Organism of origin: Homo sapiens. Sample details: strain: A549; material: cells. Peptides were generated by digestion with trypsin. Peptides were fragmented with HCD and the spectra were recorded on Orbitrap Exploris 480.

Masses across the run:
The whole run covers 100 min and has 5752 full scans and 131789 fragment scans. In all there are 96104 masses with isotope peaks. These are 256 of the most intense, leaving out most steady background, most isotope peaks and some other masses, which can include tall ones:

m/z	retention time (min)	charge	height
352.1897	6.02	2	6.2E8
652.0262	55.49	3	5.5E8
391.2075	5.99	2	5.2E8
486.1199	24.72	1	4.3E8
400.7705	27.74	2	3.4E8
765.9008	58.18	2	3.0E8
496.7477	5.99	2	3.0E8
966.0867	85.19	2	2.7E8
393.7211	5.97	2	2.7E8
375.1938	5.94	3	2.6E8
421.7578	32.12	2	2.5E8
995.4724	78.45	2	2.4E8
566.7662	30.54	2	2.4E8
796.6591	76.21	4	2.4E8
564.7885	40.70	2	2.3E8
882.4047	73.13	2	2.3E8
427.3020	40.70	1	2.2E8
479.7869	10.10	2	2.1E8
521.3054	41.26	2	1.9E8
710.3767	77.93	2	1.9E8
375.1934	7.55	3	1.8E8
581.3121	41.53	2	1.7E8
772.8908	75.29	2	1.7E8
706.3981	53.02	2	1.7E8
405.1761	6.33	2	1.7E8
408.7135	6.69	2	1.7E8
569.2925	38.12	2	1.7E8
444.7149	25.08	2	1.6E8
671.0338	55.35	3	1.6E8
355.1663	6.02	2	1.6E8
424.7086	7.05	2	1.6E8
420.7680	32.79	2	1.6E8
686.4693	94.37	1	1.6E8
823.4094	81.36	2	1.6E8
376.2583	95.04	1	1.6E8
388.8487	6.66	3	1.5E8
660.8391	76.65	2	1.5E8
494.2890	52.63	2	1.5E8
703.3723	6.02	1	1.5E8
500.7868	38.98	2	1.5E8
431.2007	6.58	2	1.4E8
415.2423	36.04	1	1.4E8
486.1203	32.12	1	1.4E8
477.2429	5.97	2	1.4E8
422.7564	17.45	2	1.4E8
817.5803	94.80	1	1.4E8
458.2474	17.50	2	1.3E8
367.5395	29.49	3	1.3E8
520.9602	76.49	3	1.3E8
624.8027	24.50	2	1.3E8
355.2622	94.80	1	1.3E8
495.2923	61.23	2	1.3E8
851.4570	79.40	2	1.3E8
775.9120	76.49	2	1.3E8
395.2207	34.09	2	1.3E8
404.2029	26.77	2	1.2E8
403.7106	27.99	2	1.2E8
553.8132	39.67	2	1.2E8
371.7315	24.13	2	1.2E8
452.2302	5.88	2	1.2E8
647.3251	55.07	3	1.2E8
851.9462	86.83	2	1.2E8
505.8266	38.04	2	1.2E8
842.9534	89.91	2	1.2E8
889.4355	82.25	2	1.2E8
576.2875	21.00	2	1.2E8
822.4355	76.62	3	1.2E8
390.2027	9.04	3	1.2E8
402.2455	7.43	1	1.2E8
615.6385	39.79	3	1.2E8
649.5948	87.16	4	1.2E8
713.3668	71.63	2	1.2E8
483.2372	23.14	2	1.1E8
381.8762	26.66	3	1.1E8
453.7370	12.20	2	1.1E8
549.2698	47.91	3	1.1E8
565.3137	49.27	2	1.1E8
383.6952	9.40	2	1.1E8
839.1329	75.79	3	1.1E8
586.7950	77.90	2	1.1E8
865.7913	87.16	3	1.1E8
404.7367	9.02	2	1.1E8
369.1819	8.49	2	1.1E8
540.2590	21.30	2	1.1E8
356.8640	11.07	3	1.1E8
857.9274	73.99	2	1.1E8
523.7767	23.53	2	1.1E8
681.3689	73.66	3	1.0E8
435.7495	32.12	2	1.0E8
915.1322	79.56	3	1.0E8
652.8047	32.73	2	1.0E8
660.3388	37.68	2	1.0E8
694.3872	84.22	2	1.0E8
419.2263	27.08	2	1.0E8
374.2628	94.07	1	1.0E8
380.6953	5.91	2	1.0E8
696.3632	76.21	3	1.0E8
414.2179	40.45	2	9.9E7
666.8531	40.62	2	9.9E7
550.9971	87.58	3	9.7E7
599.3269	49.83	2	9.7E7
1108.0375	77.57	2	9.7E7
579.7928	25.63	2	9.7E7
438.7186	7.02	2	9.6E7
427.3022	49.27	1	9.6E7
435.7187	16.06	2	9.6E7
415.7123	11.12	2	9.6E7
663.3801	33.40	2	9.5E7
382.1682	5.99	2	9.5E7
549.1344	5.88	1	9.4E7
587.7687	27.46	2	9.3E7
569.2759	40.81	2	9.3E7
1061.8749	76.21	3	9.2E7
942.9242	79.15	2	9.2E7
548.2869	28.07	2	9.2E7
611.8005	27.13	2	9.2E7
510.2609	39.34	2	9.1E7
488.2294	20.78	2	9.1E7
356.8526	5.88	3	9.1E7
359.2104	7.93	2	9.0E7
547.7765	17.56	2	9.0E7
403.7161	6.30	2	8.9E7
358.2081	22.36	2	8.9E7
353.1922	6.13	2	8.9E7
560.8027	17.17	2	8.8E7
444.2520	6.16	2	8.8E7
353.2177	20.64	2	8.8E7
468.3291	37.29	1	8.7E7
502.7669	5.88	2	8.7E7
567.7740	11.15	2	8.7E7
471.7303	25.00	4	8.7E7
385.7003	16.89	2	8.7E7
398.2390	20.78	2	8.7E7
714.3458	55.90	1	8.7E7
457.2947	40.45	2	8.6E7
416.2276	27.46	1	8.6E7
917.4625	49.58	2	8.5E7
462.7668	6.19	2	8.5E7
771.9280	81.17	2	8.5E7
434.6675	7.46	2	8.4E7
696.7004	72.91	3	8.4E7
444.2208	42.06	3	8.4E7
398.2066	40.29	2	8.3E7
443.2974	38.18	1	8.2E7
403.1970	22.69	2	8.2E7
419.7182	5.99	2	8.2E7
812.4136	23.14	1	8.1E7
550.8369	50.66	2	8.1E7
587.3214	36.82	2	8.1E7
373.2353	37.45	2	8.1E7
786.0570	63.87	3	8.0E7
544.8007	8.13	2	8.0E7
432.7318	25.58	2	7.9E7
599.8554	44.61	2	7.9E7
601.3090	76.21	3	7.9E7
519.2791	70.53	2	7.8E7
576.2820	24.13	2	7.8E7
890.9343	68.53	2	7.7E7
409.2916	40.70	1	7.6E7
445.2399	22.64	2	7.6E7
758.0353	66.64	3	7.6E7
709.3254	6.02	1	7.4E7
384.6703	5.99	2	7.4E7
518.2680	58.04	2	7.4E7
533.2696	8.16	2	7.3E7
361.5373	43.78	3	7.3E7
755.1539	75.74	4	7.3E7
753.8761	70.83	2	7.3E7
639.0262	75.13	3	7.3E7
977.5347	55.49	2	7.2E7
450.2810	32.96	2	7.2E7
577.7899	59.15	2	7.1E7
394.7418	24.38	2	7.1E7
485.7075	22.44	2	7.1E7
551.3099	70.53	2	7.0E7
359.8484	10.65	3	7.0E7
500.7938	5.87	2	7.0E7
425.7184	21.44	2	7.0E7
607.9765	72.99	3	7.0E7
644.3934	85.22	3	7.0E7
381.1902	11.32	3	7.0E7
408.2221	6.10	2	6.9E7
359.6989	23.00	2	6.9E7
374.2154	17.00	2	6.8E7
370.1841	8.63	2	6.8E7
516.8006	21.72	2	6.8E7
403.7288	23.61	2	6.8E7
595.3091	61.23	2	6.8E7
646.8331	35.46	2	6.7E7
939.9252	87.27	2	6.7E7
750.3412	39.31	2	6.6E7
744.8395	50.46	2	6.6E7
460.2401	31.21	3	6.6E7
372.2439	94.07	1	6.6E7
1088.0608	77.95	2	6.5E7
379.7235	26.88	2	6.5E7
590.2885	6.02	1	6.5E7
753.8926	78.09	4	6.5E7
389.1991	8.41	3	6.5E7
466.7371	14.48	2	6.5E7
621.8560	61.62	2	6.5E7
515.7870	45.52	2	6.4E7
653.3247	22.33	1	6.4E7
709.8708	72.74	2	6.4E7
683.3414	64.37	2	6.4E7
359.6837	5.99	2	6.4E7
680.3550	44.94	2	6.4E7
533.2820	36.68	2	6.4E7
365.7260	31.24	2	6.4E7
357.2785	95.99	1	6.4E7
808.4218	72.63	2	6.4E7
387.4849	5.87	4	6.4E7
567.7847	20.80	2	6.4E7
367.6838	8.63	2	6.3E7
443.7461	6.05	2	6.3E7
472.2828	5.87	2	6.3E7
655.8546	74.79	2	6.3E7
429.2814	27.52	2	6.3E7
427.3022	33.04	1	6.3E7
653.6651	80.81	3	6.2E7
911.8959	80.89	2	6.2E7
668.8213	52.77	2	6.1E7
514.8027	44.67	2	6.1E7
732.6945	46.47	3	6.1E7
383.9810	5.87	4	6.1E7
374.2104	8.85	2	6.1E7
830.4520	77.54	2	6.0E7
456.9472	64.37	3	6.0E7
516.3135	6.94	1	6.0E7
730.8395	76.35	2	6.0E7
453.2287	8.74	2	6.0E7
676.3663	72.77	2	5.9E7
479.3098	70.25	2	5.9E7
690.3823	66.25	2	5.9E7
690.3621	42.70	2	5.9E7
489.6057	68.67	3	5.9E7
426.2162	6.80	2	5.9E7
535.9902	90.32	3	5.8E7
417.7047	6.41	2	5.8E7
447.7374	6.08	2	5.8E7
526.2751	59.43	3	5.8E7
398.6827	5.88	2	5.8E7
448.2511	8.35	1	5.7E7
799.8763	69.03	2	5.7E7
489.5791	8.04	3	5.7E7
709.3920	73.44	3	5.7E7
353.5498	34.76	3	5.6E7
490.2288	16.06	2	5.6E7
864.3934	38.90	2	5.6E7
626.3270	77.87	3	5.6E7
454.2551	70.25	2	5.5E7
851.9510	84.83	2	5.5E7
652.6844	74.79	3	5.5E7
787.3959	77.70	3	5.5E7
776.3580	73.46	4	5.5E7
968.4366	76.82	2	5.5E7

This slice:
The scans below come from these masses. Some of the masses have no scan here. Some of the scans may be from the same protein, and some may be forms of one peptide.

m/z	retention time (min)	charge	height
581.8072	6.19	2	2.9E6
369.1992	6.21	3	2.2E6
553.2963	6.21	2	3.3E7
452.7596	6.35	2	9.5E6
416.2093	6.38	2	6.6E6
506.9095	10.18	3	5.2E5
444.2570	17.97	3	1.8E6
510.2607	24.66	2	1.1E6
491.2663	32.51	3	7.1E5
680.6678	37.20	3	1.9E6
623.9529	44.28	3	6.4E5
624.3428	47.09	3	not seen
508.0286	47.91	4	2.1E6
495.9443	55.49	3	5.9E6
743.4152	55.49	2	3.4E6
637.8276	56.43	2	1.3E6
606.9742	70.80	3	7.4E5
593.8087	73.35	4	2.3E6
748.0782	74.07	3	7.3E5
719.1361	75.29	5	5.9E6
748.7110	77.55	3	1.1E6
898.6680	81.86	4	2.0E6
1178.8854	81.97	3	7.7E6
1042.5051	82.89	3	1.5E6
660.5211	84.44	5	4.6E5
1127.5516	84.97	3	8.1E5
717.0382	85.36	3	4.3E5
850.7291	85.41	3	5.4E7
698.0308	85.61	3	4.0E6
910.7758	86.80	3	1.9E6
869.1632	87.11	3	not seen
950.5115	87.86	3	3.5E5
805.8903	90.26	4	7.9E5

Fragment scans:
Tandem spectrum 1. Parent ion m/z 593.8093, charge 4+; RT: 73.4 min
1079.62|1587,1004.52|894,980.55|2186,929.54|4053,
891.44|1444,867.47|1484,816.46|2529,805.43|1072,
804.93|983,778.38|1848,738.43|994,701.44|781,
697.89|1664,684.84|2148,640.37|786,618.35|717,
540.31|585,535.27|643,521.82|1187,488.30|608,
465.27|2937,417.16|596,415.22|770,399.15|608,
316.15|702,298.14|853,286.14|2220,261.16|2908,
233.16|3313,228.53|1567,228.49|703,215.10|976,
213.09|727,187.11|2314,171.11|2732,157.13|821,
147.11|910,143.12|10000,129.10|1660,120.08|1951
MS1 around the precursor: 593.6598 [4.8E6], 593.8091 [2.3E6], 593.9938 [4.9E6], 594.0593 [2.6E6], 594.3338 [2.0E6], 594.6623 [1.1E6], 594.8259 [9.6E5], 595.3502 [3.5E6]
Top candidate: KGLDWVKEEAPDILC(cam)LQETK
Chance of being right: 0.60
From: DNA repair nuclease/redox regulator APEX1 (APEX1, P27695), if the peptide is right
Identified fragments: b12²⁺ 684.84, y6 778.38, y1-H2O 129.10, y1 147.11, y5 618.35
Further peaks fit a co-eluting peptide: GLDVDSLVIEHIQVNK (3+), giving b2 171.11, y2 261.16, b3 286.14, y6 738.43, y7 867.47, y8 980.55, y9 1079.62

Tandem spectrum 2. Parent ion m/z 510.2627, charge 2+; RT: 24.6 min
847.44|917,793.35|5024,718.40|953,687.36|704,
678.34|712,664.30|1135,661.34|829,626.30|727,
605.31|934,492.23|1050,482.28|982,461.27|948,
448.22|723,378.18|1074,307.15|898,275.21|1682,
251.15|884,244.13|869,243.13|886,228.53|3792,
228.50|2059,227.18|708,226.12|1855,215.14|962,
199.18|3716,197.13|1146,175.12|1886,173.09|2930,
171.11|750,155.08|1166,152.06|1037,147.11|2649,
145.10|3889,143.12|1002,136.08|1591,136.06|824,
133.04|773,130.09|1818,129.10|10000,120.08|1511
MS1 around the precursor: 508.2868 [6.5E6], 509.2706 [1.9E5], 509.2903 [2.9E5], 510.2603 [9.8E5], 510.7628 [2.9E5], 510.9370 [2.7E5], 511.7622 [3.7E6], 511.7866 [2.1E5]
Top candidate: TAELLNAC(cam)K
Chance of being right: 0.99
From: Aspartate--tRNA ligase, mitochondrial (DARS2, Q6PI48)
Identified fragments: y1-H2O 129.10, a2 145.10, b2 173.09, y1 147.11, y1-NH3 130.09, b2-H2O 155.08, y3 378.18, y4 492.23, y6 718.40, y5 605.31, y7 847.44, y2 307.15, immonium C(cam) 133.04

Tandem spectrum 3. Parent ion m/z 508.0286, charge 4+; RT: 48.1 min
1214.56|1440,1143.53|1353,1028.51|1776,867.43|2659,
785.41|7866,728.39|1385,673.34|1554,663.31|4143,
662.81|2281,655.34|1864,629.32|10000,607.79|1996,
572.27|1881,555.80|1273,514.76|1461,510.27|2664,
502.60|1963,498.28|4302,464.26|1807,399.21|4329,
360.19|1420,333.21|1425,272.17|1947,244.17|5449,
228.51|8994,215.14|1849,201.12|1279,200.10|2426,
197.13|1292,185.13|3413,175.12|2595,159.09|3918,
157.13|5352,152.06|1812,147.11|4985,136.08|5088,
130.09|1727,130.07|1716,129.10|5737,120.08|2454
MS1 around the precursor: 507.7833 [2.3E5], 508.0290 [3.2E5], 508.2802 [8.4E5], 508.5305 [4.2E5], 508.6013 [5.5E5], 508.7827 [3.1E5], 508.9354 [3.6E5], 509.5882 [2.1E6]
Top candidate: KELGLDEGVDSLKAAIQSR
Chance of being right: 0.60
From: DnaJ homolog subfamily C member 9 (DNAJC9, Q8WXX5), if the peptide is right
Identified fragments: b7 785.41, y1 175.12, b11²⁺ 572.27, b14²⁺ 728.39, b11 1143.53

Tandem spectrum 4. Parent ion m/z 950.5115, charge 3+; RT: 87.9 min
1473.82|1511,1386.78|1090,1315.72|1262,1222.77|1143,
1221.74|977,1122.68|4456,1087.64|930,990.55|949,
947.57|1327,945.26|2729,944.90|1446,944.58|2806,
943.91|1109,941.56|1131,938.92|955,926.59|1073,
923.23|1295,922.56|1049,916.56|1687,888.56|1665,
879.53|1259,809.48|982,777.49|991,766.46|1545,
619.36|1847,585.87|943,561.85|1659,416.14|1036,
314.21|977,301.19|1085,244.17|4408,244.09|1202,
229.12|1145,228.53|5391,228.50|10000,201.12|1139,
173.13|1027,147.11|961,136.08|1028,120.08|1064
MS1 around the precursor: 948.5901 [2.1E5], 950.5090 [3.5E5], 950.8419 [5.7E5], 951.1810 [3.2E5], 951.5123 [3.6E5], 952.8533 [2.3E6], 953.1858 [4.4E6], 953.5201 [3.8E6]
Top candidate: LDGNELDLSLSDLNEVPVK(cam)ELAALPK
Chance of being right: 0.25
Next best: LDGNELDLSLSDLNEVPVKE(cam)LAALPK (0.10)
Positional isomers that this scan does not fully resolve.
From: Leucine-rich repeat-containing protein 59 (LRRC59, Q96AG4), if the peptide is right
Identified fragments (first sequence): y10 1122.68, y2 244.17, y10²⁺ 561.85, b2 229.12, a2 201.12, int(DGNE) 416.14, int(LSL) 314.21, y11 1221.74, y1 147.11, y18²⁺ 990.55

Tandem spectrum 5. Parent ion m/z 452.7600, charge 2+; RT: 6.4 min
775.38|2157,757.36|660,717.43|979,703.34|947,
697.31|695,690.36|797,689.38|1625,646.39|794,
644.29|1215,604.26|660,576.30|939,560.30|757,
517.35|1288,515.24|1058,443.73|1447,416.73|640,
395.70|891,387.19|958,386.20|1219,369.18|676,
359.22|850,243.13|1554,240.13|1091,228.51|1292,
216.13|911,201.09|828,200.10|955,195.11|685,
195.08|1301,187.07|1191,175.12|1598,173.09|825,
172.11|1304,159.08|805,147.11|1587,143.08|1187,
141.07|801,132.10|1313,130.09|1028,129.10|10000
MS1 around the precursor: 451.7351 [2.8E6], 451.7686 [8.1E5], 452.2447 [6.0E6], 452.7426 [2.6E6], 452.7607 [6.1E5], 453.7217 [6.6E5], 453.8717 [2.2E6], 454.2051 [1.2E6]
Top candidate: KSLADDKK
Chance of being right: 0.90
From: Serine/threonine-protein kinase A-Raf (ARAF, P10398)
Identified fragments: y1-H2O 129.10, y6 689.38, y1 147.11, y1-NH3 130.09, y5 576.30, b2 216.13

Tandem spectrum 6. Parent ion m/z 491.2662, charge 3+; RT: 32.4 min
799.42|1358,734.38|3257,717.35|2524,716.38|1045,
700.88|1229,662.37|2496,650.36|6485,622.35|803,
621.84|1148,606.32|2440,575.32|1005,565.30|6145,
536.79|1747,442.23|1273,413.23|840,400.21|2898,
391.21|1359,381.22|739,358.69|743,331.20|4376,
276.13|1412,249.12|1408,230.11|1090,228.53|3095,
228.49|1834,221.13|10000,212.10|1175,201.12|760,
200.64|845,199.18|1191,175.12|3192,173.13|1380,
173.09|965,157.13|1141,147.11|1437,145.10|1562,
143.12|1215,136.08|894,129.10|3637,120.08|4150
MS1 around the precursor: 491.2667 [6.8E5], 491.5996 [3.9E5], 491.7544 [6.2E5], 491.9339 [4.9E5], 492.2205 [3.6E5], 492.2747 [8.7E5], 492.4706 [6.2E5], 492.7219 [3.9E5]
Top candidate: ATGLGPVDRVETTR
Chance of being right: 0.99
From: Phosphoribosylformylglycinamidine synthase (PFAS, O15067)
Identified fragments: y12²⁺ 650.36, y10²⁺ 565.30, y1 175.12, y9²⁺ 536.79, a2 145.10, y13²⁺ 700.88, b3-H2O 212.10, y11²⁺ 621.84, b3 230.11, b2 173.09, y6²⁺ 381.22

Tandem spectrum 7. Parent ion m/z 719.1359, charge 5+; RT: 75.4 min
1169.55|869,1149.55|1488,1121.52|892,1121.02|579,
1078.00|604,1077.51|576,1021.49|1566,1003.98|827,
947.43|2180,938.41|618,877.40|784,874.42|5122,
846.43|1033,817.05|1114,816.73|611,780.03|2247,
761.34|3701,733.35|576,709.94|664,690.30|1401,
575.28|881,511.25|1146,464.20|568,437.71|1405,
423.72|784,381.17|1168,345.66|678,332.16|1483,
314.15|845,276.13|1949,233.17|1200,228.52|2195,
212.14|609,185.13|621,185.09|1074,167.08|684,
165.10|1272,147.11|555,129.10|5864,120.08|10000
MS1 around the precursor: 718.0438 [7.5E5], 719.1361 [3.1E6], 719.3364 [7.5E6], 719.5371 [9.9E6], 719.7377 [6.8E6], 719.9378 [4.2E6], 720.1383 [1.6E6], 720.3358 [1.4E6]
Top candidate: none found

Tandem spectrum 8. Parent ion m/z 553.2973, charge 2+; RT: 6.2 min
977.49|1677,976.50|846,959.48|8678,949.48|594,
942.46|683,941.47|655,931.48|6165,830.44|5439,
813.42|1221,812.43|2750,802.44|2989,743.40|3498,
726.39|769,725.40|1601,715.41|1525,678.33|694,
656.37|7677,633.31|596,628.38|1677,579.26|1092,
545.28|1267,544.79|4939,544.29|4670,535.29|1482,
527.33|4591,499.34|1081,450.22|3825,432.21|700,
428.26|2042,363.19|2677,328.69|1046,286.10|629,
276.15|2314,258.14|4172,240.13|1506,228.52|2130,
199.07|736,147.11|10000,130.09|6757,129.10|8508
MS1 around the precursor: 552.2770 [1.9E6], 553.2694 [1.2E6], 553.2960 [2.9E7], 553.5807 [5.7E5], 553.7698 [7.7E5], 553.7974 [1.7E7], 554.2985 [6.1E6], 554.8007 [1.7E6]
Top candidate: RATVVESSEK
Chance of being right: 0.99
From: 14-3-3 protein gamma (YWHAG, P61981)
Identified fragments: y1 147.11, b9 959.48, y1-H2O 129.10, b6 656.37, y1-NH3 130.09, a9 931.48, b8 830.44, precursor-NH3²⁺ 544.79, precursor-H2O²⁺ 544.29, b5 527.33, y2-H2O 258.14, y4 450.22, b7 743.40, a8 802.44, b8-H2O 812.43, y3 363.19, y2 276.15, b4 428.26, a6 628.38, b7-H2O 725.40, a7 715.41, y5 579.26, a5 499.34, b6²⁺ 328.69, y4-H2O 432.21, y6 678.33, b9-NH3 942.46, b9-H2O 941.47, y9 949.48

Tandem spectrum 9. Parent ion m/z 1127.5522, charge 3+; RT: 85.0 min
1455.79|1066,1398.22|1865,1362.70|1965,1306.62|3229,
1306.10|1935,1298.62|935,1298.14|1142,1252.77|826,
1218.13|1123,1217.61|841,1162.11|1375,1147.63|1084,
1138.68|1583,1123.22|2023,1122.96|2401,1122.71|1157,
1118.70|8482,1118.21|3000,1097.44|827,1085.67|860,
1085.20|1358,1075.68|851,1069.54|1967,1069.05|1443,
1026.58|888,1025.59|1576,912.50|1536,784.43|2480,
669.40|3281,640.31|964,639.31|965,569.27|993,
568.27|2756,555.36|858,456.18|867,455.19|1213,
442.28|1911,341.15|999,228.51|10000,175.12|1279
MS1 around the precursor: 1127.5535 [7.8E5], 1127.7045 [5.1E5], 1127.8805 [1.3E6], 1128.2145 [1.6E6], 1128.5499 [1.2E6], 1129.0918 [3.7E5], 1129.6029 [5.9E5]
Top candidate: ETGANLAIC(cam)QWGFDDEANHLLLQN(deam)NLPAVR
Chance of being right: 0.85
From: T-complex protein 1 subunit epsilon (CCT5, P48643)
Identified fragments: y6 669.40, b6-H2O 568.27, y7 784.43, y22²⁺ 1306.10, y4 442.28, y9 1025.59, y8 912.50, y19²⁺ 1069.05, y1 175.12, b5-H2O 455.19, b4-H2O 341.15, b6-NH3 569.27, b7-H2O 639.31, b7-NH3 640.31, b5-NH3 456.18, y5 555.36, y21-NH3²⁺ 1217.61

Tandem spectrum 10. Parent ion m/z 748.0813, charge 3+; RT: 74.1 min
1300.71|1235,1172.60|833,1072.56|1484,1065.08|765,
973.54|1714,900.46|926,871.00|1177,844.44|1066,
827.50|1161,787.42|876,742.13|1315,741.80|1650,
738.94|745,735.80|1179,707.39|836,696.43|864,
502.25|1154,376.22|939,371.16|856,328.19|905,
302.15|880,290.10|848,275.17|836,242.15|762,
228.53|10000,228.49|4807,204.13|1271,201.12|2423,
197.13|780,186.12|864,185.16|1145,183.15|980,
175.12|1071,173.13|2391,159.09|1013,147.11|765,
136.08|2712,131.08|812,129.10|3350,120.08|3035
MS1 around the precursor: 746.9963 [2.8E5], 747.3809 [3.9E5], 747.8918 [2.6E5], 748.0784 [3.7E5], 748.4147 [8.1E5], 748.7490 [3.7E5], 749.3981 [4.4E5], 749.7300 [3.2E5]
Top candidate: not identified

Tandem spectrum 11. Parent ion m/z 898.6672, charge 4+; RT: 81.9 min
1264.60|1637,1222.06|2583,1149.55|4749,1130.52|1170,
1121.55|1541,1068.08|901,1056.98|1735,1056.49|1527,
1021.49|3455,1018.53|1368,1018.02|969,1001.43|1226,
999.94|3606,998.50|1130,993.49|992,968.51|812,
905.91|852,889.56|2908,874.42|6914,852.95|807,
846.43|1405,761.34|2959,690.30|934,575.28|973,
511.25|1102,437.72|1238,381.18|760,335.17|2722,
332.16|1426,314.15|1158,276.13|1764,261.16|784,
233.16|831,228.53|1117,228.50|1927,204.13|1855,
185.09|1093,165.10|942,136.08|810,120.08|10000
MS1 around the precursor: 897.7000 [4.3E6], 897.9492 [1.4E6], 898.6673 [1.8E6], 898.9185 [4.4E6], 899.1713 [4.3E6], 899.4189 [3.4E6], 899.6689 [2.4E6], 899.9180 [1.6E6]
Top candidate: FRC(cam)PEALFQPSFLGMESC(cam)GIHETTFNSIMK(cam)
Chance of being right: 0.35
Next best: FRC(cam)PEALFQPSFLGMESC(cam)GIHETTFNSIM(cam)K (0.05)
Positional isomers that this scan does not fully resolve.
From: Actin, cytoplasmic 2 (ACTG1, P63261) (or a close relative), if the peptide is right
Identified fragments (first sequence): immonium F 120.08, b7 874.42, b9 1149.55, y17²⁺ 999.94, b8 1021.49, b6 761.34, y2 335.17, y21²⁺ 1222.06, y1 204.13, int(FQ) 276.13, y10 1264.60, a9 1121.55, y18²⁺ 1056.49, int(PSF) 332.16, a7 846.43, b7²⁺ 437.72, int(PSF-H2O) 314.15, y8 998.50, b8²⁺ 511.25, int(PS) 185.09, a8 993.49, b9²⁺ 575.28, b5 690.30, y15²⁺ 905.91, int(LF-CO) 233.16, int(LF) 261.16, b6²⁺ 381.18

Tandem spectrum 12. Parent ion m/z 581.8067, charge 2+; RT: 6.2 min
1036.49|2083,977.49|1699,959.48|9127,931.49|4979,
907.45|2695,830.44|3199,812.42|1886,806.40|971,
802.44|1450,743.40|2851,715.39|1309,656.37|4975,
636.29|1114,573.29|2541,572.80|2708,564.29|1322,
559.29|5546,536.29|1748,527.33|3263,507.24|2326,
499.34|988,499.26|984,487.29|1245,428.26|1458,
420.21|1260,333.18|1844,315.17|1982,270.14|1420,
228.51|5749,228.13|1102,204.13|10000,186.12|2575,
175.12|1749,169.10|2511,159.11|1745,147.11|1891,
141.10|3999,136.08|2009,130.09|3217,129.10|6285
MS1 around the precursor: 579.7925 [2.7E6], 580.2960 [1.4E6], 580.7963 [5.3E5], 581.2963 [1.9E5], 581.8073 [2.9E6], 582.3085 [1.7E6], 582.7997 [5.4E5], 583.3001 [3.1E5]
Top candidate: RATVVESSE(cam)K
Chance of being right: 0.45
Next best: RATVVESSEK(cam) (0.30)
Positional isomers that this scan does not fully resolve.
From: 14-3-3 protein gamma (YWHAG, P61981), if the peptide is right
Identified fragments (first sequence): y1-H2O 129.10, b6 656.37, b5 527.33, y1-NH3 130.09, b8 830.44, b7 743.40, precursor-H2O²⁺ 572.80, precursor-NH3²⁺ 573.29, y4 507.24, y2-H2O 315.17, y1 147.11, b8-H2O 812.42, y2 333.18, b4 428.26, a8 802.44, y3 420.21, y5 636.29, a5 499.34

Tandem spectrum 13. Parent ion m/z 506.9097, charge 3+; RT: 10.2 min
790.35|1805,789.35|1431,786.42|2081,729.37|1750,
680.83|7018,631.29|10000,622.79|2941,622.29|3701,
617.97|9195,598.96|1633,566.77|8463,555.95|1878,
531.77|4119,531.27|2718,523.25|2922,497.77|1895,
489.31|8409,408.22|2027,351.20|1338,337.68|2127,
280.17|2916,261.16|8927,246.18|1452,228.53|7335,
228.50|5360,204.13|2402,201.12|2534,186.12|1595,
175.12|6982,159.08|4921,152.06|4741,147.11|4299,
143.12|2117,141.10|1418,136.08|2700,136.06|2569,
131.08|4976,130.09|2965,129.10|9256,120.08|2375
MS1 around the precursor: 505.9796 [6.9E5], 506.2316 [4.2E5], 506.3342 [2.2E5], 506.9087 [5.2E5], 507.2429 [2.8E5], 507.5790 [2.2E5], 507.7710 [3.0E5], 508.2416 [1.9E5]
Top candidate: SAVESGQADDERVR
Chance of being right: 0.85
Identified fragments: y11²⁺ 631.29, y10²⁺ 566.77, y12²⁺ 680.83, y1 175.12, a2 131.08, b2 159.08, y9²⁺ 523.25, y4²⁺ 280.17, y5²⁺ 337.68

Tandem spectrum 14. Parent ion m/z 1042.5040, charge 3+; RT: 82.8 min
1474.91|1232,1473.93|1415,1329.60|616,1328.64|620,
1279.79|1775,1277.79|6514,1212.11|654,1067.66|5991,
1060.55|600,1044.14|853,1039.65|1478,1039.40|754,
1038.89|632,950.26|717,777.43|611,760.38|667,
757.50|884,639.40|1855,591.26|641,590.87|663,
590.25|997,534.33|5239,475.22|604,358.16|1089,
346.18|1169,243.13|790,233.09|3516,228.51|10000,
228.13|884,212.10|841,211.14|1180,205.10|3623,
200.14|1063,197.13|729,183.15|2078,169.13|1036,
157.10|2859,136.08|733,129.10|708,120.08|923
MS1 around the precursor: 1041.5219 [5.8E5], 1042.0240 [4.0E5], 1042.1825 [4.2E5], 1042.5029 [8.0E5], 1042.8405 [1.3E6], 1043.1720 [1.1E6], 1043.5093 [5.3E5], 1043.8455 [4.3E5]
Top candidate: TMLEDLGMDDEGDDDPVPLPNVNAAILKK
Chance of being right: 0.90
From: S-phase kinase-associated protein 1 (SKP1, P63208)
Identified fragments: y12 1277.79, y10 1067.66, y10²⁺ 534.33, a2 205.10, b2 233.09, int(PL-CO) 183.15, y12²⁺ 639.40, y14 1473.93, int(PL) 211.14, b3 346.18, int(LED) 358.16, int(PV-CO) 169.13, b5 590.25, y7 757.50, int(PN) 212.10, int(LE) 243.13, int(PV) 197.13, y1-H2O 129.10, y11²⁺ 590.87, y23²⁺ 1212.11, b4 475.22, y20²⁺ 1060.55

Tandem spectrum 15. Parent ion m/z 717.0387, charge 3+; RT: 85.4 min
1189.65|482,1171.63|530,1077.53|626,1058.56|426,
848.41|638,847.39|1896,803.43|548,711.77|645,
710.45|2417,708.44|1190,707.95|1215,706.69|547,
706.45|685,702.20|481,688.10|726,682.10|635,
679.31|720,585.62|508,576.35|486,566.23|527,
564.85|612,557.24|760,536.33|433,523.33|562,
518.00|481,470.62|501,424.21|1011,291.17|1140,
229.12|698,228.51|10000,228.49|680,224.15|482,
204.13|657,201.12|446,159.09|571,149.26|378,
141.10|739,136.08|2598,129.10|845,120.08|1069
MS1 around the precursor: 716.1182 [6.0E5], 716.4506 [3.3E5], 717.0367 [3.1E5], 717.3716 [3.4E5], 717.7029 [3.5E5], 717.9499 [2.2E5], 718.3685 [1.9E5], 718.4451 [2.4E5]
Top candidate: no reliable match

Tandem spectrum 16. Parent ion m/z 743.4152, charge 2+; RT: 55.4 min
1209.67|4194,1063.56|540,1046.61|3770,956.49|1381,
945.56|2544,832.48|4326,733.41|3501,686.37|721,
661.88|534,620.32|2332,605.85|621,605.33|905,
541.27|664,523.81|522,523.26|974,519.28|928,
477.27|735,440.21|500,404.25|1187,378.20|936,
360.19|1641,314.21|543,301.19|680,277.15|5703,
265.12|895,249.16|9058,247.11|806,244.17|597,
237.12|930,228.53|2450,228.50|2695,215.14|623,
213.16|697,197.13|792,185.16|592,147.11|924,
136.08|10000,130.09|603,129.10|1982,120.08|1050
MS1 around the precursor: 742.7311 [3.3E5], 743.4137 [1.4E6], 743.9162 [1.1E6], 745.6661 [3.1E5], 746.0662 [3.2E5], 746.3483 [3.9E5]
Top candidate: YLYTLVITDKEK
Chance of being right: 0.99
From: Large ribosomal subunit protein eL38 (RPL38, P63173)
Identified fragments: immonium Y 136.08, a2 249.16, b2 277.15, y7 832.48, y10 1209.67, y9 1046.61, y6 733.41, y8 945.56, y5 620.32, y1-H2O 129.10, int(LYT-H2O) 360.19, y3 404.25, b4-H2O 523.26, int(LYT) 378.20, int(YT-CO) 237.12, y4 519.28, y1 147.11, y10²⁺ 605.33, int(YT) 265.12, int(YT-H2O) 247.11, int(TL-H2O) 197.13, int(YTLV) 477.27, int(LV) 213.16, b4 541.27, int(TL) 215.14, b10²⁺ 605.85, y1-NH3 130.09, int(LV-CO) 185.16, int(TLV) 314.21, y11²⁺ 661.88, y9²⁺ 523.81, b3 440.21

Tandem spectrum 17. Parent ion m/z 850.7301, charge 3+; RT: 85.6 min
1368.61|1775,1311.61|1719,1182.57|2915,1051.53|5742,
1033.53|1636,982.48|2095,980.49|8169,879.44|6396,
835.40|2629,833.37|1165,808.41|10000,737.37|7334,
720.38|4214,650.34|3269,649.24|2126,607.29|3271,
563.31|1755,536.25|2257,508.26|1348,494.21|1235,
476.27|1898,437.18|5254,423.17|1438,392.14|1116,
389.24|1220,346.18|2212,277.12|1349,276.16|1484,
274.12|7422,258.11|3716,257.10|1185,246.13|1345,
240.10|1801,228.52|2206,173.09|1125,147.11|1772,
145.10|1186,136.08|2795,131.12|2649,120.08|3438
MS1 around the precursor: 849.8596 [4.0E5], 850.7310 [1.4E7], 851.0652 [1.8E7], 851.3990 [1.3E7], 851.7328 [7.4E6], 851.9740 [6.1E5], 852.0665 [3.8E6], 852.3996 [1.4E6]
Top candidate: LC(cam)YVALDFEQEMATAASSSSLEK
Chance of being right: 0.99
From: Actin, cytoplasmic 2 (ACTG1, P63261) (or a close relative)
Identified fragments: y8 808.41, y10 980.49, b2 274.12, y7 737.37, y9 879.44, y11 1051.53, b3 437.18, b6 720.38, int(EQ) 258.11, immonium F 120.08, b5 607.29, y12 1182.57, immonium Y 136.08, b7 835.40, b4 536.25, b8 982.48, y4 476.27, int(EQ-H2O) 240.10, b11 1368.61, y1 147.11, y5 563.31, y13 1311.61, y11-H2O 1033.53, y2 276.16, int(C(cam)YV) 423.17, int(FE) 277.12, a4 508.26, a2 246.13, int(C(cam)YVA) 494.21, y3 389.24, int(AT-CO) 145.10, int(AT) 173.09, int(DFE) 392.14

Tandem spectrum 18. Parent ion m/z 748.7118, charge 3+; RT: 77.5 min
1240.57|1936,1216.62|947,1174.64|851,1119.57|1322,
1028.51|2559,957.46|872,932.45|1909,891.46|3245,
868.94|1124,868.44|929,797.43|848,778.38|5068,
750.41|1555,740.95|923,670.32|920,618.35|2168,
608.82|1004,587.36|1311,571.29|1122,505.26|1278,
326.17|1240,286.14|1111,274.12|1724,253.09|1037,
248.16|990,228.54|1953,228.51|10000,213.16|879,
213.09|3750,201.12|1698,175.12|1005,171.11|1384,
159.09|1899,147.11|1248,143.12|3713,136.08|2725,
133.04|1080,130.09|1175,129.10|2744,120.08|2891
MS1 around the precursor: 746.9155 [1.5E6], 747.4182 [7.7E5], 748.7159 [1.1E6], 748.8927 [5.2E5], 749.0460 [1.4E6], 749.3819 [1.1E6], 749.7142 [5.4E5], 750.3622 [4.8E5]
Top candidate: GLDWVKEEAPDILC(cam)LQETK
Chance of being right: 0.99
From: DNA repair nuclease/redox regulator APEX1 (APEX1, P27695)
Identified fragments: y6 778.38, int(PD) 213.09, a2 143.12, y7 891.46, y1-H2O 129.10, b9 1028.51, y5 618.35, b11 1240.57, immonium W 159.09, int(LC(cam)) 274.12, b2 171.11, y9 1119.57, y4 505.26, y1 147.11, int(PDI) 326.17, y1-NH3 130.09, b5 571.29, b3 286.14, immonium C(cam) 133.04, y10²⁺ 608.82, y2 248.16, y10 1216.62, b8 957.46

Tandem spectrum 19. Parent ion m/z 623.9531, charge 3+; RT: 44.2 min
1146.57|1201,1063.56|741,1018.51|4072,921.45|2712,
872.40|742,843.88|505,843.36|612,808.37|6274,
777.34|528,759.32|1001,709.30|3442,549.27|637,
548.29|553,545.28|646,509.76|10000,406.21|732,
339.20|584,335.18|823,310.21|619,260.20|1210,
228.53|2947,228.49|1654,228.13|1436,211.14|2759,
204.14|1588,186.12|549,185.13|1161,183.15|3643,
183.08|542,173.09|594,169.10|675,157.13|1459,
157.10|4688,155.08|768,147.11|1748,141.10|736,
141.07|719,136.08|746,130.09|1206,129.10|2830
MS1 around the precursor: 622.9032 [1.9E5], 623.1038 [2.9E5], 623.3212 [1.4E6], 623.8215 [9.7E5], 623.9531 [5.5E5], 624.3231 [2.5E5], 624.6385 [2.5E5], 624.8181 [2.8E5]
Top candidate: LAEQAERYDDMAAAM(cam)K
Chance of being right: 0.40
From: 14-3-3 protein gamma (YWHAG, P61981) (or a close relative), if the peptide is right
Identified fragments: y1-H2O 129.10, y1 147.11, a2 157.13, y1-NH3 130.09, b2 185.13, y2 335.18, immonium Y 136.08, y3 406.21, y14²⁺ 843.36, y5 548.29, y7-NH3 777.34

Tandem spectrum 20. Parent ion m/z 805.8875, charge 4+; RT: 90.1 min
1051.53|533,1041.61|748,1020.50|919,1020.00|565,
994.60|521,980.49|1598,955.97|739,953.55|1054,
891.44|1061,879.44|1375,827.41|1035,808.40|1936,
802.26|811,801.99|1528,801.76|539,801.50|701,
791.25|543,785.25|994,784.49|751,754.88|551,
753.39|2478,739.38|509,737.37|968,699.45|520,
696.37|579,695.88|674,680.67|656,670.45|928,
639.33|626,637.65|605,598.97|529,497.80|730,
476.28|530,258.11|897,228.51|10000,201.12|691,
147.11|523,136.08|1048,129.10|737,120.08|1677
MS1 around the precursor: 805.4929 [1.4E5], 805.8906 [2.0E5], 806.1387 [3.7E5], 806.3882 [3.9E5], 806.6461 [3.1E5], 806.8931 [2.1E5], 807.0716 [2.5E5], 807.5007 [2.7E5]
Top candidate: DIK(cam)EKLC(cam)YVALDFEQEMATAASSSSLEK
Chance of being right: 0.10
Next best: DIKEK(cam)LC(cam)YVALDFEQEMATAASSSSLEK (0.10); D(cam)IKEKLC(cam)YVALDFEQEMATAASSSSLEK (0.05)
Positional isomers that this scan does not fully resolve.
From: Actin, cytoplasmic 2 (ACTG1, P63261) (or a close relative), if the peptide is right
Identified fragments (first sequence): b12²⁺ 753.39, y8 808.40, immonium F 120.08, y10 980.49, y9 879.44, b14²⁺ 891.44, immonium Y 136.08, y7 737.37, b16²⁺ M+1 1020.50, y1-H2O 129.10, a2 201.12, b11²⁺ 695.88, b10²⁺ 639.33, b16²⁺ 1020.00, y11 1051.53, y4 476.28, y1 147.11

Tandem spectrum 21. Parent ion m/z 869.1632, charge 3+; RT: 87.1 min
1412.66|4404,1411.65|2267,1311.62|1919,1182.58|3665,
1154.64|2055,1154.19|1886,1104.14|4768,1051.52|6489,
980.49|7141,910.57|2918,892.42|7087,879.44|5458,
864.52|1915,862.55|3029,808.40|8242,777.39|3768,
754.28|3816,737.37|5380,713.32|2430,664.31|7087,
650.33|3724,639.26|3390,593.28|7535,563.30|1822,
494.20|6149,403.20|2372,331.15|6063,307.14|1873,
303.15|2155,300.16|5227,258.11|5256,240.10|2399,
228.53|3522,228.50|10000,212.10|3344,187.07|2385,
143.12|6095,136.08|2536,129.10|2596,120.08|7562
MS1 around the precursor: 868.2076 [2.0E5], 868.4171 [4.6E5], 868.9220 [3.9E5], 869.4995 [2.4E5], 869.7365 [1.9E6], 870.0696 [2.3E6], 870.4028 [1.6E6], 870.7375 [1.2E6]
Top candidate: GELVGGLDIVKELKEN(deam)GELLPILR
Chance of being right: 0.55
From: Glutaredoxin-3 (GLRX3, O76003), if the peptide is right
Identified fragments: b3 300.16, y20²⁺ 1104.14, y8 910.57, b2 187.07, y10 1154.64

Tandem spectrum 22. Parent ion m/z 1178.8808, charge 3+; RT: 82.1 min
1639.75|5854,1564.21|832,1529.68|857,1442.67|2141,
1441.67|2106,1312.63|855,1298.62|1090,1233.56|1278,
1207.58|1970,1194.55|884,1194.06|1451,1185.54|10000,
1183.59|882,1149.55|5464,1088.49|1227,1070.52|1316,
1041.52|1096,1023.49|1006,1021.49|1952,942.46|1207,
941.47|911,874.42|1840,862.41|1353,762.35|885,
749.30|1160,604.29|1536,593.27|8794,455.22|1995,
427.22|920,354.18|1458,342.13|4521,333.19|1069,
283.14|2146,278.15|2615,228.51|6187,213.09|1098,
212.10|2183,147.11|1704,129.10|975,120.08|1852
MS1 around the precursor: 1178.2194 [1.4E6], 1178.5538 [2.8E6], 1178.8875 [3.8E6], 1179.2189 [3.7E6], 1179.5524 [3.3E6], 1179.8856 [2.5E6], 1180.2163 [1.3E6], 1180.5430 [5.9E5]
Top candidate: FRC(cam)PEALFQPSFLGMESC(cam)GIHETTFNSIMK
Chance of being right: 0.90
From: Actin, cytoplasmic 2 (ACTG1, P63261) (or a close relative)
Identified fragments: b9 1149.55, y2 278.15, y10 1207.58, b8 1021.49, immonium F 120.08, b7 874.42, y1 147.11, y10²⁺ 604.29, y9 1070.52, y1-H2O 129.10, y8 941.47

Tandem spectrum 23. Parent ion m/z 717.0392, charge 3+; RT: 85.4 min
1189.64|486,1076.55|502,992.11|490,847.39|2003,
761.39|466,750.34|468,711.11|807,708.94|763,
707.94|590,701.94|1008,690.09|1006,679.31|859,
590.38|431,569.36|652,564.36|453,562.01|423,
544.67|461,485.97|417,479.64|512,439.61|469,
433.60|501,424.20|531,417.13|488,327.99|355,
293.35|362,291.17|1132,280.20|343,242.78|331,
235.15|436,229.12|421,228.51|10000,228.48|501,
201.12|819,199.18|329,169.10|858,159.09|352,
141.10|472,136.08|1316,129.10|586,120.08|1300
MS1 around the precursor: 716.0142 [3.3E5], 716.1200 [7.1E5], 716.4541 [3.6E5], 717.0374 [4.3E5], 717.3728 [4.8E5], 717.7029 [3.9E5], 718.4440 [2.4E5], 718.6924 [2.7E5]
Top candidate: LDYFLLSHSLLPALC(cam)D(cam)SK
Chance of being right: 0.15
Next best: LDYFLLSHSLLPALC(cam)DSK(cam) (0.15)
Positional isomers that this scan does not fully resolve.
From: DNA repair nuclease/redox regulator APEX1 (APEX1, P27695), if the peptide is right
Identified fragments (first sequence): y7 847.39, immonium Y 136.08, immonium F 120.08, y5 679.31, a2 201.12, y1-H2O 129.10, y7²⁺ 424.20, b9 1076.55, b10 1189.64, y6 750.34, b2 229.12

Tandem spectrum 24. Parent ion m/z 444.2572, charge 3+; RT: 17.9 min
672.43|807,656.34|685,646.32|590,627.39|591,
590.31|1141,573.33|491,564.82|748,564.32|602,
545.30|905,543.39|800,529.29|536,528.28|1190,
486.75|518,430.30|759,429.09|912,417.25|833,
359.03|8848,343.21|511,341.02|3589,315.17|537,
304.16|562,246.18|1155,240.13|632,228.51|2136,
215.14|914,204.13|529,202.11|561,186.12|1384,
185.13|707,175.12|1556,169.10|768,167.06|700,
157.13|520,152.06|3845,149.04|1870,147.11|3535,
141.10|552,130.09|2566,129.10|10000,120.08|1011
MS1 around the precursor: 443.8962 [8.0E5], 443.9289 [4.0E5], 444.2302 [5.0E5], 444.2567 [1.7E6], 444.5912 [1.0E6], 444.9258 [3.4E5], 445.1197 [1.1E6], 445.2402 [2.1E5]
Top candidate: GKESEKELALVK
Chance of being right: 0.99
From: Cation-dependent mannose-6-phosphate receptor (M6PR, P20645)
Identified fragments: y1-H2O 129.10, y1 147.11, y1-NH3 130.09, b2 186.12, y2 246.18, y6 672.43, y5 543.39, b2-NH3 169.10, y4 430.30, y10-H2O²⁺ M+1 564.82, y10-H2O²⁺ 564.32, b3 315.17, b9²⁺ 486.75, y10²⁺ 573.33

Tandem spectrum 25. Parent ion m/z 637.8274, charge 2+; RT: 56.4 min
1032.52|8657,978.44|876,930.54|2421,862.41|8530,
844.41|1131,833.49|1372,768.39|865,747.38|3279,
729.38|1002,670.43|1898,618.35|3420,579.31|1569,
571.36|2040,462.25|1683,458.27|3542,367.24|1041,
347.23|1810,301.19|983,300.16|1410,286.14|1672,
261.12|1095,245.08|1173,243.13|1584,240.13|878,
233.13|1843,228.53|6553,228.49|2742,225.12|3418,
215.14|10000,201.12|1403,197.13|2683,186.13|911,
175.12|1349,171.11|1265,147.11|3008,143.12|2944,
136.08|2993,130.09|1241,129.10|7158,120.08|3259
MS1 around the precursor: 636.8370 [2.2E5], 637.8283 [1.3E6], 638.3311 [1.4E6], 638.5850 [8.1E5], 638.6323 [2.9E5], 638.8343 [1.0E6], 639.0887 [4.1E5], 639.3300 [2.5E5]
Top candidate: ELGLDEGVDSLK
Chance of being right: 0.99
From: DnaJ homolog subfamily C member 9 (DNAJC9, Q8WXX5)
Identified fragments: a2 215.14, y10 1032.52, y8 862.41, y1-H2O 129.10, y6 618.35, b2-H2O 225.12, y7 747.38, y1 147.11, int(LG-CO) 143.12, y3 347.23, y4 462.25, int(GLD) 286.14, b2 243.13, b3 300.16, int(SL) 201.12, int(LG) 171.11, y1-NH3 130.09, int(DE) 245.08, y7-H2O 729.38

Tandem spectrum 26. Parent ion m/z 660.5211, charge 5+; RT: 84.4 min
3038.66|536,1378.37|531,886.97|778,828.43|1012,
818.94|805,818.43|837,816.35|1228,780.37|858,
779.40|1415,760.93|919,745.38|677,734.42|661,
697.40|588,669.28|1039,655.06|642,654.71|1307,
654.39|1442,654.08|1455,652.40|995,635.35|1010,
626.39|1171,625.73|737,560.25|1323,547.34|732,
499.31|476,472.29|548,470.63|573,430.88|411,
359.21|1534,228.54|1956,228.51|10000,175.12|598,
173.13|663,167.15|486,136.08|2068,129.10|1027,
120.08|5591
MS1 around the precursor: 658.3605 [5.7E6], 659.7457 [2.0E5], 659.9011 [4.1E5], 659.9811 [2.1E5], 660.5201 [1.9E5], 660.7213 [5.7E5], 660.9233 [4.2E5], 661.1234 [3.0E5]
Top candidate: LDHSTDFFSEAFEHN(deam)GRPYSLLVYIPSR
Chance of being right: 0.85
From: 1,4-alpha-glucan-branching enzyme (GBE1, Q04446)
Identified fragments: immonium F 120.08, immonium Y 136.08, y3 359.21, y20³⁺ 779.40, b7 816.35, b6 669.28, y5 635.35, y13²⁺ 760.93, y14²⁺ 818.43, y15²⁺ 886.97, y6 734.42, y1 175.12, y4 472.29

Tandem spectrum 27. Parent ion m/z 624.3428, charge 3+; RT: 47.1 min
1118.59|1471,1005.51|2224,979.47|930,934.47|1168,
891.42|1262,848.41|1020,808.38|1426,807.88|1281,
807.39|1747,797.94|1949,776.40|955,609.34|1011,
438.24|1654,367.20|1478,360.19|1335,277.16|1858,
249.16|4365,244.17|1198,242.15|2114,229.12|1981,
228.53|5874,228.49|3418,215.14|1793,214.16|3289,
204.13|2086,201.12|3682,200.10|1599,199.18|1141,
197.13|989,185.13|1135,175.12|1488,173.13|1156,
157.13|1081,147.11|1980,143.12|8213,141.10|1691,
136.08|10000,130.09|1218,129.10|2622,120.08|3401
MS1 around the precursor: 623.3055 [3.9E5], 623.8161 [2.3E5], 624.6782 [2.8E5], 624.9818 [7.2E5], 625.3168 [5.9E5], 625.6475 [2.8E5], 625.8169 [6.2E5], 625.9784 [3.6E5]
Top candidate: YLYTLVITDK(cam)EKAEK
Chance of being right: 0.10
Next best: YLYTLVITDKEK(cam)AEK (0.10); YLYTLVITD(cam)KEKAEK (0.05); YLYTLVITDKEKAE(cam)K (0.05)
Positional isomers that this scan does not fully resolve.
From: Large ribosomal subunit protein eL38 (RPL38, P63173), if the peptide is right
Identified fragments (first sequence): immonium Y 136.08, a2 249.16, y1-H2O 129.10, y8 1005.51, y1 147.11, y13²⁺ 797.94, b2 277.16, y9 1118.59, y1-NH3 130.09, y10²⁺ 609.34

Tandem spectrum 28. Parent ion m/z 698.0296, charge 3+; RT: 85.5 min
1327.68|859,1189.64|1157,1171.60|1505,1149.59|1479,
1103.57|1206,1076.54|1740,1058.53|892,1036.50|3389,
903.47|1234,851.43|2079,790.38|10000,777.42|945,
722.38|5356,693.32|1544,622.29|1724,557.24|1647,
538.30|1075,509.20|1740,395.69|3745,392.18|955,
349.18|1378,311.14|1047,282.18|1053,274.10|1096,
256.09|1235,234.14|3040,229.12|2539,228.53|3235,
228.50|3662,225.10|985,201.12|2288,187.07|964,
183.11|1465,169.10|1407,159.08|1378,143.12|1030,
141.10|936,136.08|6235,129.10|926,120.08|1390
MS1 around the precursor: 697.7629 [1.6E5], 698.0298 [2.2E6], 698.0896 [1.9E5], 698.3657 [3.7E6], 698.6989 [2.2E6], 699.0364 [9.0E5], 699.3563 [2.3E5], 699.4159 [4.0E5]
Top candidate: LDYFLLSHSLLPALC(cam)DSK
Chance of being right: 0.99
From: DNA repair nuclease/redox regulator APEX1 (APEX1, P27695)
Identified fragments: y7 790.38, immonium Y 136.08, y7²⁺ 395.69, y2 234.14, b2 229.12, a2 201.12, y4 509.20, b9 1076.54, y5 622.29, int(PALC(cam)D) 557.24, y6 693.32, b10-H2O 1171.60, int(PA) 169.10, immonium F 120.08, y8 903.47, y10 1103.57, b10 1189.64, int(LPA) 282.18, int(YF) 311.14, int(SH) 225.10, b3 392.18, y14²⁺ 777.42, int(PA-CO) 141.10, y1-H2O 129.10, b9-H2O 1058.53, y12 1327.68

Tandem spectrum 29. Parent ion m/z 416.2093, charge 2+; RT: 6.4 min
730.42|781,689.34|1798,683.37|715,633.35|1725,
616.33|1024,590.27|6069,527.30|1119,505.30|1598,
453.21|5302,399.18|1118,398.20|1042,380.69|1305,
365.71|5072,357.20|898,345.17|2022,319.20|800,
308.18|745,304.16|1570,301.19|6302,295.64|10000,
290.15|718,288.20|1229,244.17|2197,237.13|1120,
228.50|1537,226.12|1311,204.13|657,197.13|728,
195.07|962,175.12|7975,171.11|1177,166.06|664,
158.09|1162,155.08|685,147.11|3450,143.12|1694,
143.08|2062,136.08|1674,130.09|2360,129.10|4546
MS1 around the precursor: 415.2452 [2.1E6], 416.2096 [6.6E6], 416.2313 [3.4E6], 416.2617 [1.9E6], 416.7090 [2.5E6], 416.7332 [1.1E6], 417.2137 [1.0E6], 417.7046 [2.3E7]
Top candidate: AAVHYDR
Chance of being right: 0.99
From: THO complex subunit 4 (ALYREF, Q86V81)
Identified fragments: y4²⁺ 295.64, y1 175.12, y4 590.27, y3 453.21, b2 143.08, y5²⁺ 345.17, y5 689.34, int(AV-CO) 143.12, immonium Y 136.08, y6²⁺ 380.69, int(AV) 171.11, y1-NH3 158.09, int(VH) 237.13, y2 290.15

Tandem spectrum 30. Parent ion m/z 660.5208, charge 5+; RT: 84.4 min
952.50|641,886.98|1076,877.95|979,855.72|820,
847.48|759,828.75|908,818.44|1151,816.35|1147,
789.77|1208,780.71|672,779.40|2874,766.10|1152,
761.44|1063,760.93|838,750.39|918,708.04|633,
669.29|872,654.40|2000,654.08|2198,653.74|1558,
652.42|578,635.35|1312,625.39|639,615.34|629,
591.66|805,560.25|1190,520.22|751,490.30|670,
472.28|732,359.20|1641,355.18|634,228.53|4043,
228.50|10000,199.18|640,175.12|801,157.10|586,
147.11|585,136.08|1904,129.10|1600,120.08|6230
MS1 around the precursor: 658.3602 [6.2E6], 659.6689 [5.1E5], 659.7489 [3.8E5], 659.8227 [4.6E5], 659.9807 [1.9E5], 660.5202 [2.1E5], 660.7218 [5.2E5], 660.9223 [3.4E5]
Top candidate: LDHSTDFFSEAFEHN(deam)GRPYSLLVYIPSR
Chance of being right: 0.40
From: 1,4-alpha-glucan-branching enzyme (GBE1, Q04446), if the peptide is right
Identified fragments: immonium F 120.08, y20³⁺ 779.40, immonium Y 136.08, y3 359.20, y5 635.35, y14²⁺ 818.44, b7 816.35, y15²⁺ 886.98, y13²⁺ M+1 761.44, y19³⁺ 750.39, b6 669.29, y13²⁺ 760.93, b22³⁺ 855.72, y15³⁺ 591.66, y1 175.12, y4 472.28

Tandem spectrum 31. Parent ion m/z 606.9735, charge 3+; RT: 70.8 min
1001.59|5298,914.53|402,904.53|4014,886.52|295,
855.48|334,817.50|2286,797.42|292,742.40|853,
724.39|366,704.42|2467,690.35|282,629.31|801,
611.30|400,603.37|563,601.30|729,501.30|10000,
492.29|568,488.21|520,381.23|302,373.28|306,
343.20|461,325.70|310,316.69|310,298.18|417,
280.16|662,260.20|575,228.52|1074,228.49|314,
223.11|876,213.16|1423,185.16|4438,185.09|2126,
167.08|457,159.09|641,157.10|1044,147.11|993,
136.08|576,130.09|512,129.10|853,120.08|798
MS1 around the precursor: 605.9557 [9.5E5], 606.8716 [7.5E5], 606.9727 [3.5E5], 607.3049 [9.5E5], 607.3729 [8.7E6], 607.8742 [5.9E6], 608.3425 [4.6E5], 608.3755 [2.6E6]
Top candidate: RTDDIPVWD(cam)QEFLK
Chance of being right: 0.20
Next best: RTDDIPVWDQE(cam)FLK (0.20)
Positional isomers that this scan does not fully resolve.
From: S-phase kinase-associated protein 1 (SKP1, P63208), if the peptide is right
Identified fragments (first sequence): y1 147.11, y1-H2O 129.10, immonium F 120.08, b5 601.30, immonium W 159.09, y2 260.20, b4 488.21, y1-NH3 130.09, b7 797.42

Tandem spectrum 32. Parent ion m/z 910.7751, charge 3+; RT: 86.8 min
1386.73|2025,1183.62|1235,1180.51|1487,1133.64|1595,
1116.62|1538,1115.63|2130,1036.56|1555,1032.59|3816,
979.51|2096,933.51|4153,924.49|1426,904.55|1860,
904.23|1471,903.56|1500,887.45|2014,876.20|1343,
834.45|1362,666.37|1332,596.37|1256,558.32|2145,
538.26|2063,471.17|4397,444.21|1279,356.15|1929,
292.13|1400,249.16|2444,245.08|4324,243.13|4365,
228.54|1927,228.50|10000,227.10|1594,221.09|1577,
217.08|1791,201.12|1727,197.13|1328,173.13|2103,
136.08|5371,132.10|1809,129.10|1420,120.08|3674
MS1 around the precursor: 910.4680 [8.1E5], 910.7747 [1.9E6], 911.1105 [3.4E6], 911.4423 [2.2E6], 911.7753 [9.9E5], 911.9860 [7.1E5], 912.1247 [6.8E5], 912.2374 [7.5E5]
Top candidate: YGAFVKPAVVTVGDFPEEDYGLDEI
Chance of being right: 0.90
From: Tubulin-folding cofactor B (TBCB, Q99426)
Identified fragments: immonium Y 136.08, int(PEED) 471.17, y2-H2O 243.13, int(ED) 245.08, b9 933.51, b10 1032.59, immonium F 120.08, b11-H2O²⁺ 558.32, b11-H2O 1115.63, int(VT-CO) 173.13, b5 538.26, b14-H2O 1386.73, int(PEE) 356.15, y1 132.10, int(ED-CO) 217.08, int(VT) 201.12, b11 1133.64, int(PE) 227.10, b2 221.09, b11-NH3 1116.62, b3 292.13, b8 834.45, b6 666.37

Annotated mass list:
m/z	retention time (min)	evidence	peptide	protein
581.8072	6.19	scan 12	RATVVESSE(cam)K (only a guess)	YWHAG, if the peptide is right
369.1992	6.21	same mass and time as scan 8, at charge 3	RATVVESSEK	YWHAG
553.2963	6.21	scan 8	RATVVESSEK	YWHAG
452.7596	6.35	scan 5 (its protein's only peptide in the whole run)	KSLADDKK	ARAF (rests on one peptide)
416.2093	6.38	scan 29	AAVHYDR	ALYREF
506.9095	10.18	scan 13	SAVESGQADDERVR	-
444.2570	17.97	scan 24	GKESEKELALVK	M6PR
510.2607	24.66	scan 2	TAELLNAC(cam)K	DARS2
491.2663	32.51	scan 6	ATGLGPVDRVETTR	PFAS
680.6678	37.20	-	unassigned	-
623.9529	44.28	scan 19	LAEQAERYDDMAAAM(cam)K (only a guess)	YWHAG (or a close relative), if the peptide is right
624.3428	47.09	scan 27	YLYTLVITDK(cam)EKAEK (only a guess)	RPL38, if the peptide is right
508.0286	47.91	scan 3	KELGLDEGVDSLKAAIQSR (uncertain)	DNAJC9, if the peptide is right
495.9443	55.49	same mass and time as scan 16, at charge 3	YLYTLVITDKEK	RPL38
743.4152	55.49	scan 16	YLYTLVITDKEK	RPL38
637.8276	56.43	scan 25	ELGLDEGVDSLK	DNAJC9
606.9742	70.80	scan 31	RTDDIPVWD(cam)QEFLK (only a guess)	SKP1, if the peptide is right
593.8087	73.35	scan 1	KGLDWVKEEAPDILC(cam)LQETK (uncertain)	APEX1, if the peptide is right
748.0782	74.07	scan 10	unassigned	-
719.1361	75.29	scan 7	unassigned	-
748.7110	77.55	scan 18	GLDWVKEEAPDILC(cam)LQETK	APEX1
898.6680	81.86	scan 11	FRC(cam)PEALFQPSFLGMESC(cam)GIHETTFNSIMK(cam) (only a guess)	ACTG1 (or a close relative), if the peptide is right
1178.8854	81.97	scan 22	FRC(cam)PEALFQPSFLGMESC(cam)GIHETTFNSIMK	ACTG1 (or a close relative)
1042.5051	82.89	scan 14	TMLEDLGMDDEGDDDPVPLPNVNAAILKK	SKP1
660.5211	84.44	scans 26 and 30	LDHSTDFFSEAFEHN(deam)GRPYSLLVYIPSR	GBE1
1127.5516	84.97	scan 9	ETGANLAIC(cam)QWGFDDEANHLLLQN(deam)NLPAVR	CCT5
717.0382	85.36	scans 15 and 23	LDYFLLSHSLLPALC(cam)D(cam)SK (only a guess)	APEX1, if the peptide is right
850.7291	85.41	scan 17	LC(cam)YVALDFEQEMATAASSSSLEK	ACTG1 (or a close relative)
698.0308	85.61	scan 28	LDYFLLSHSLLPALC(cam)DSK	APEX1
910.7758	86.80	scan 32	YGAFVKPAVVTVGDFPEEDYGLDEI	TBCB
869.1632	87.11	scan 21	GELVGGLDIVKELKEN(deam)GELLPILR (uncertain)	GLRX3, if the peptide is right
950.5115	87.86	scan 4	LDGNELDLSLSDLNEVPVK(cam)ELAALPK (only a guess)	LRRC59, if the peptide is right
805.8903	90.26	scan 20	DIK(cam)EKLC(cam)YVALDFEQEMATAASSSSLEK (only a guess)	ACTG1 (or a close relative), if the peptide is right

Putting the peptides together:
- Scans 17 and 22: 2 peptides of Actin, cytoplasmic 2 (ACTG1, P63261). These scans cover residues 216-238 and 255-284 of its 375 residues. Each could also come from a close relative. Scans 11 and 20 may belong here too.
- Scans 18 and 28: 2 peptides of DNA repair nuclease/redox regulator APEX1 (APEX1, P27695). These scans cover residues 80-98 and 282-299 of its 318 residues. Scans 1 and 23 may belong here too.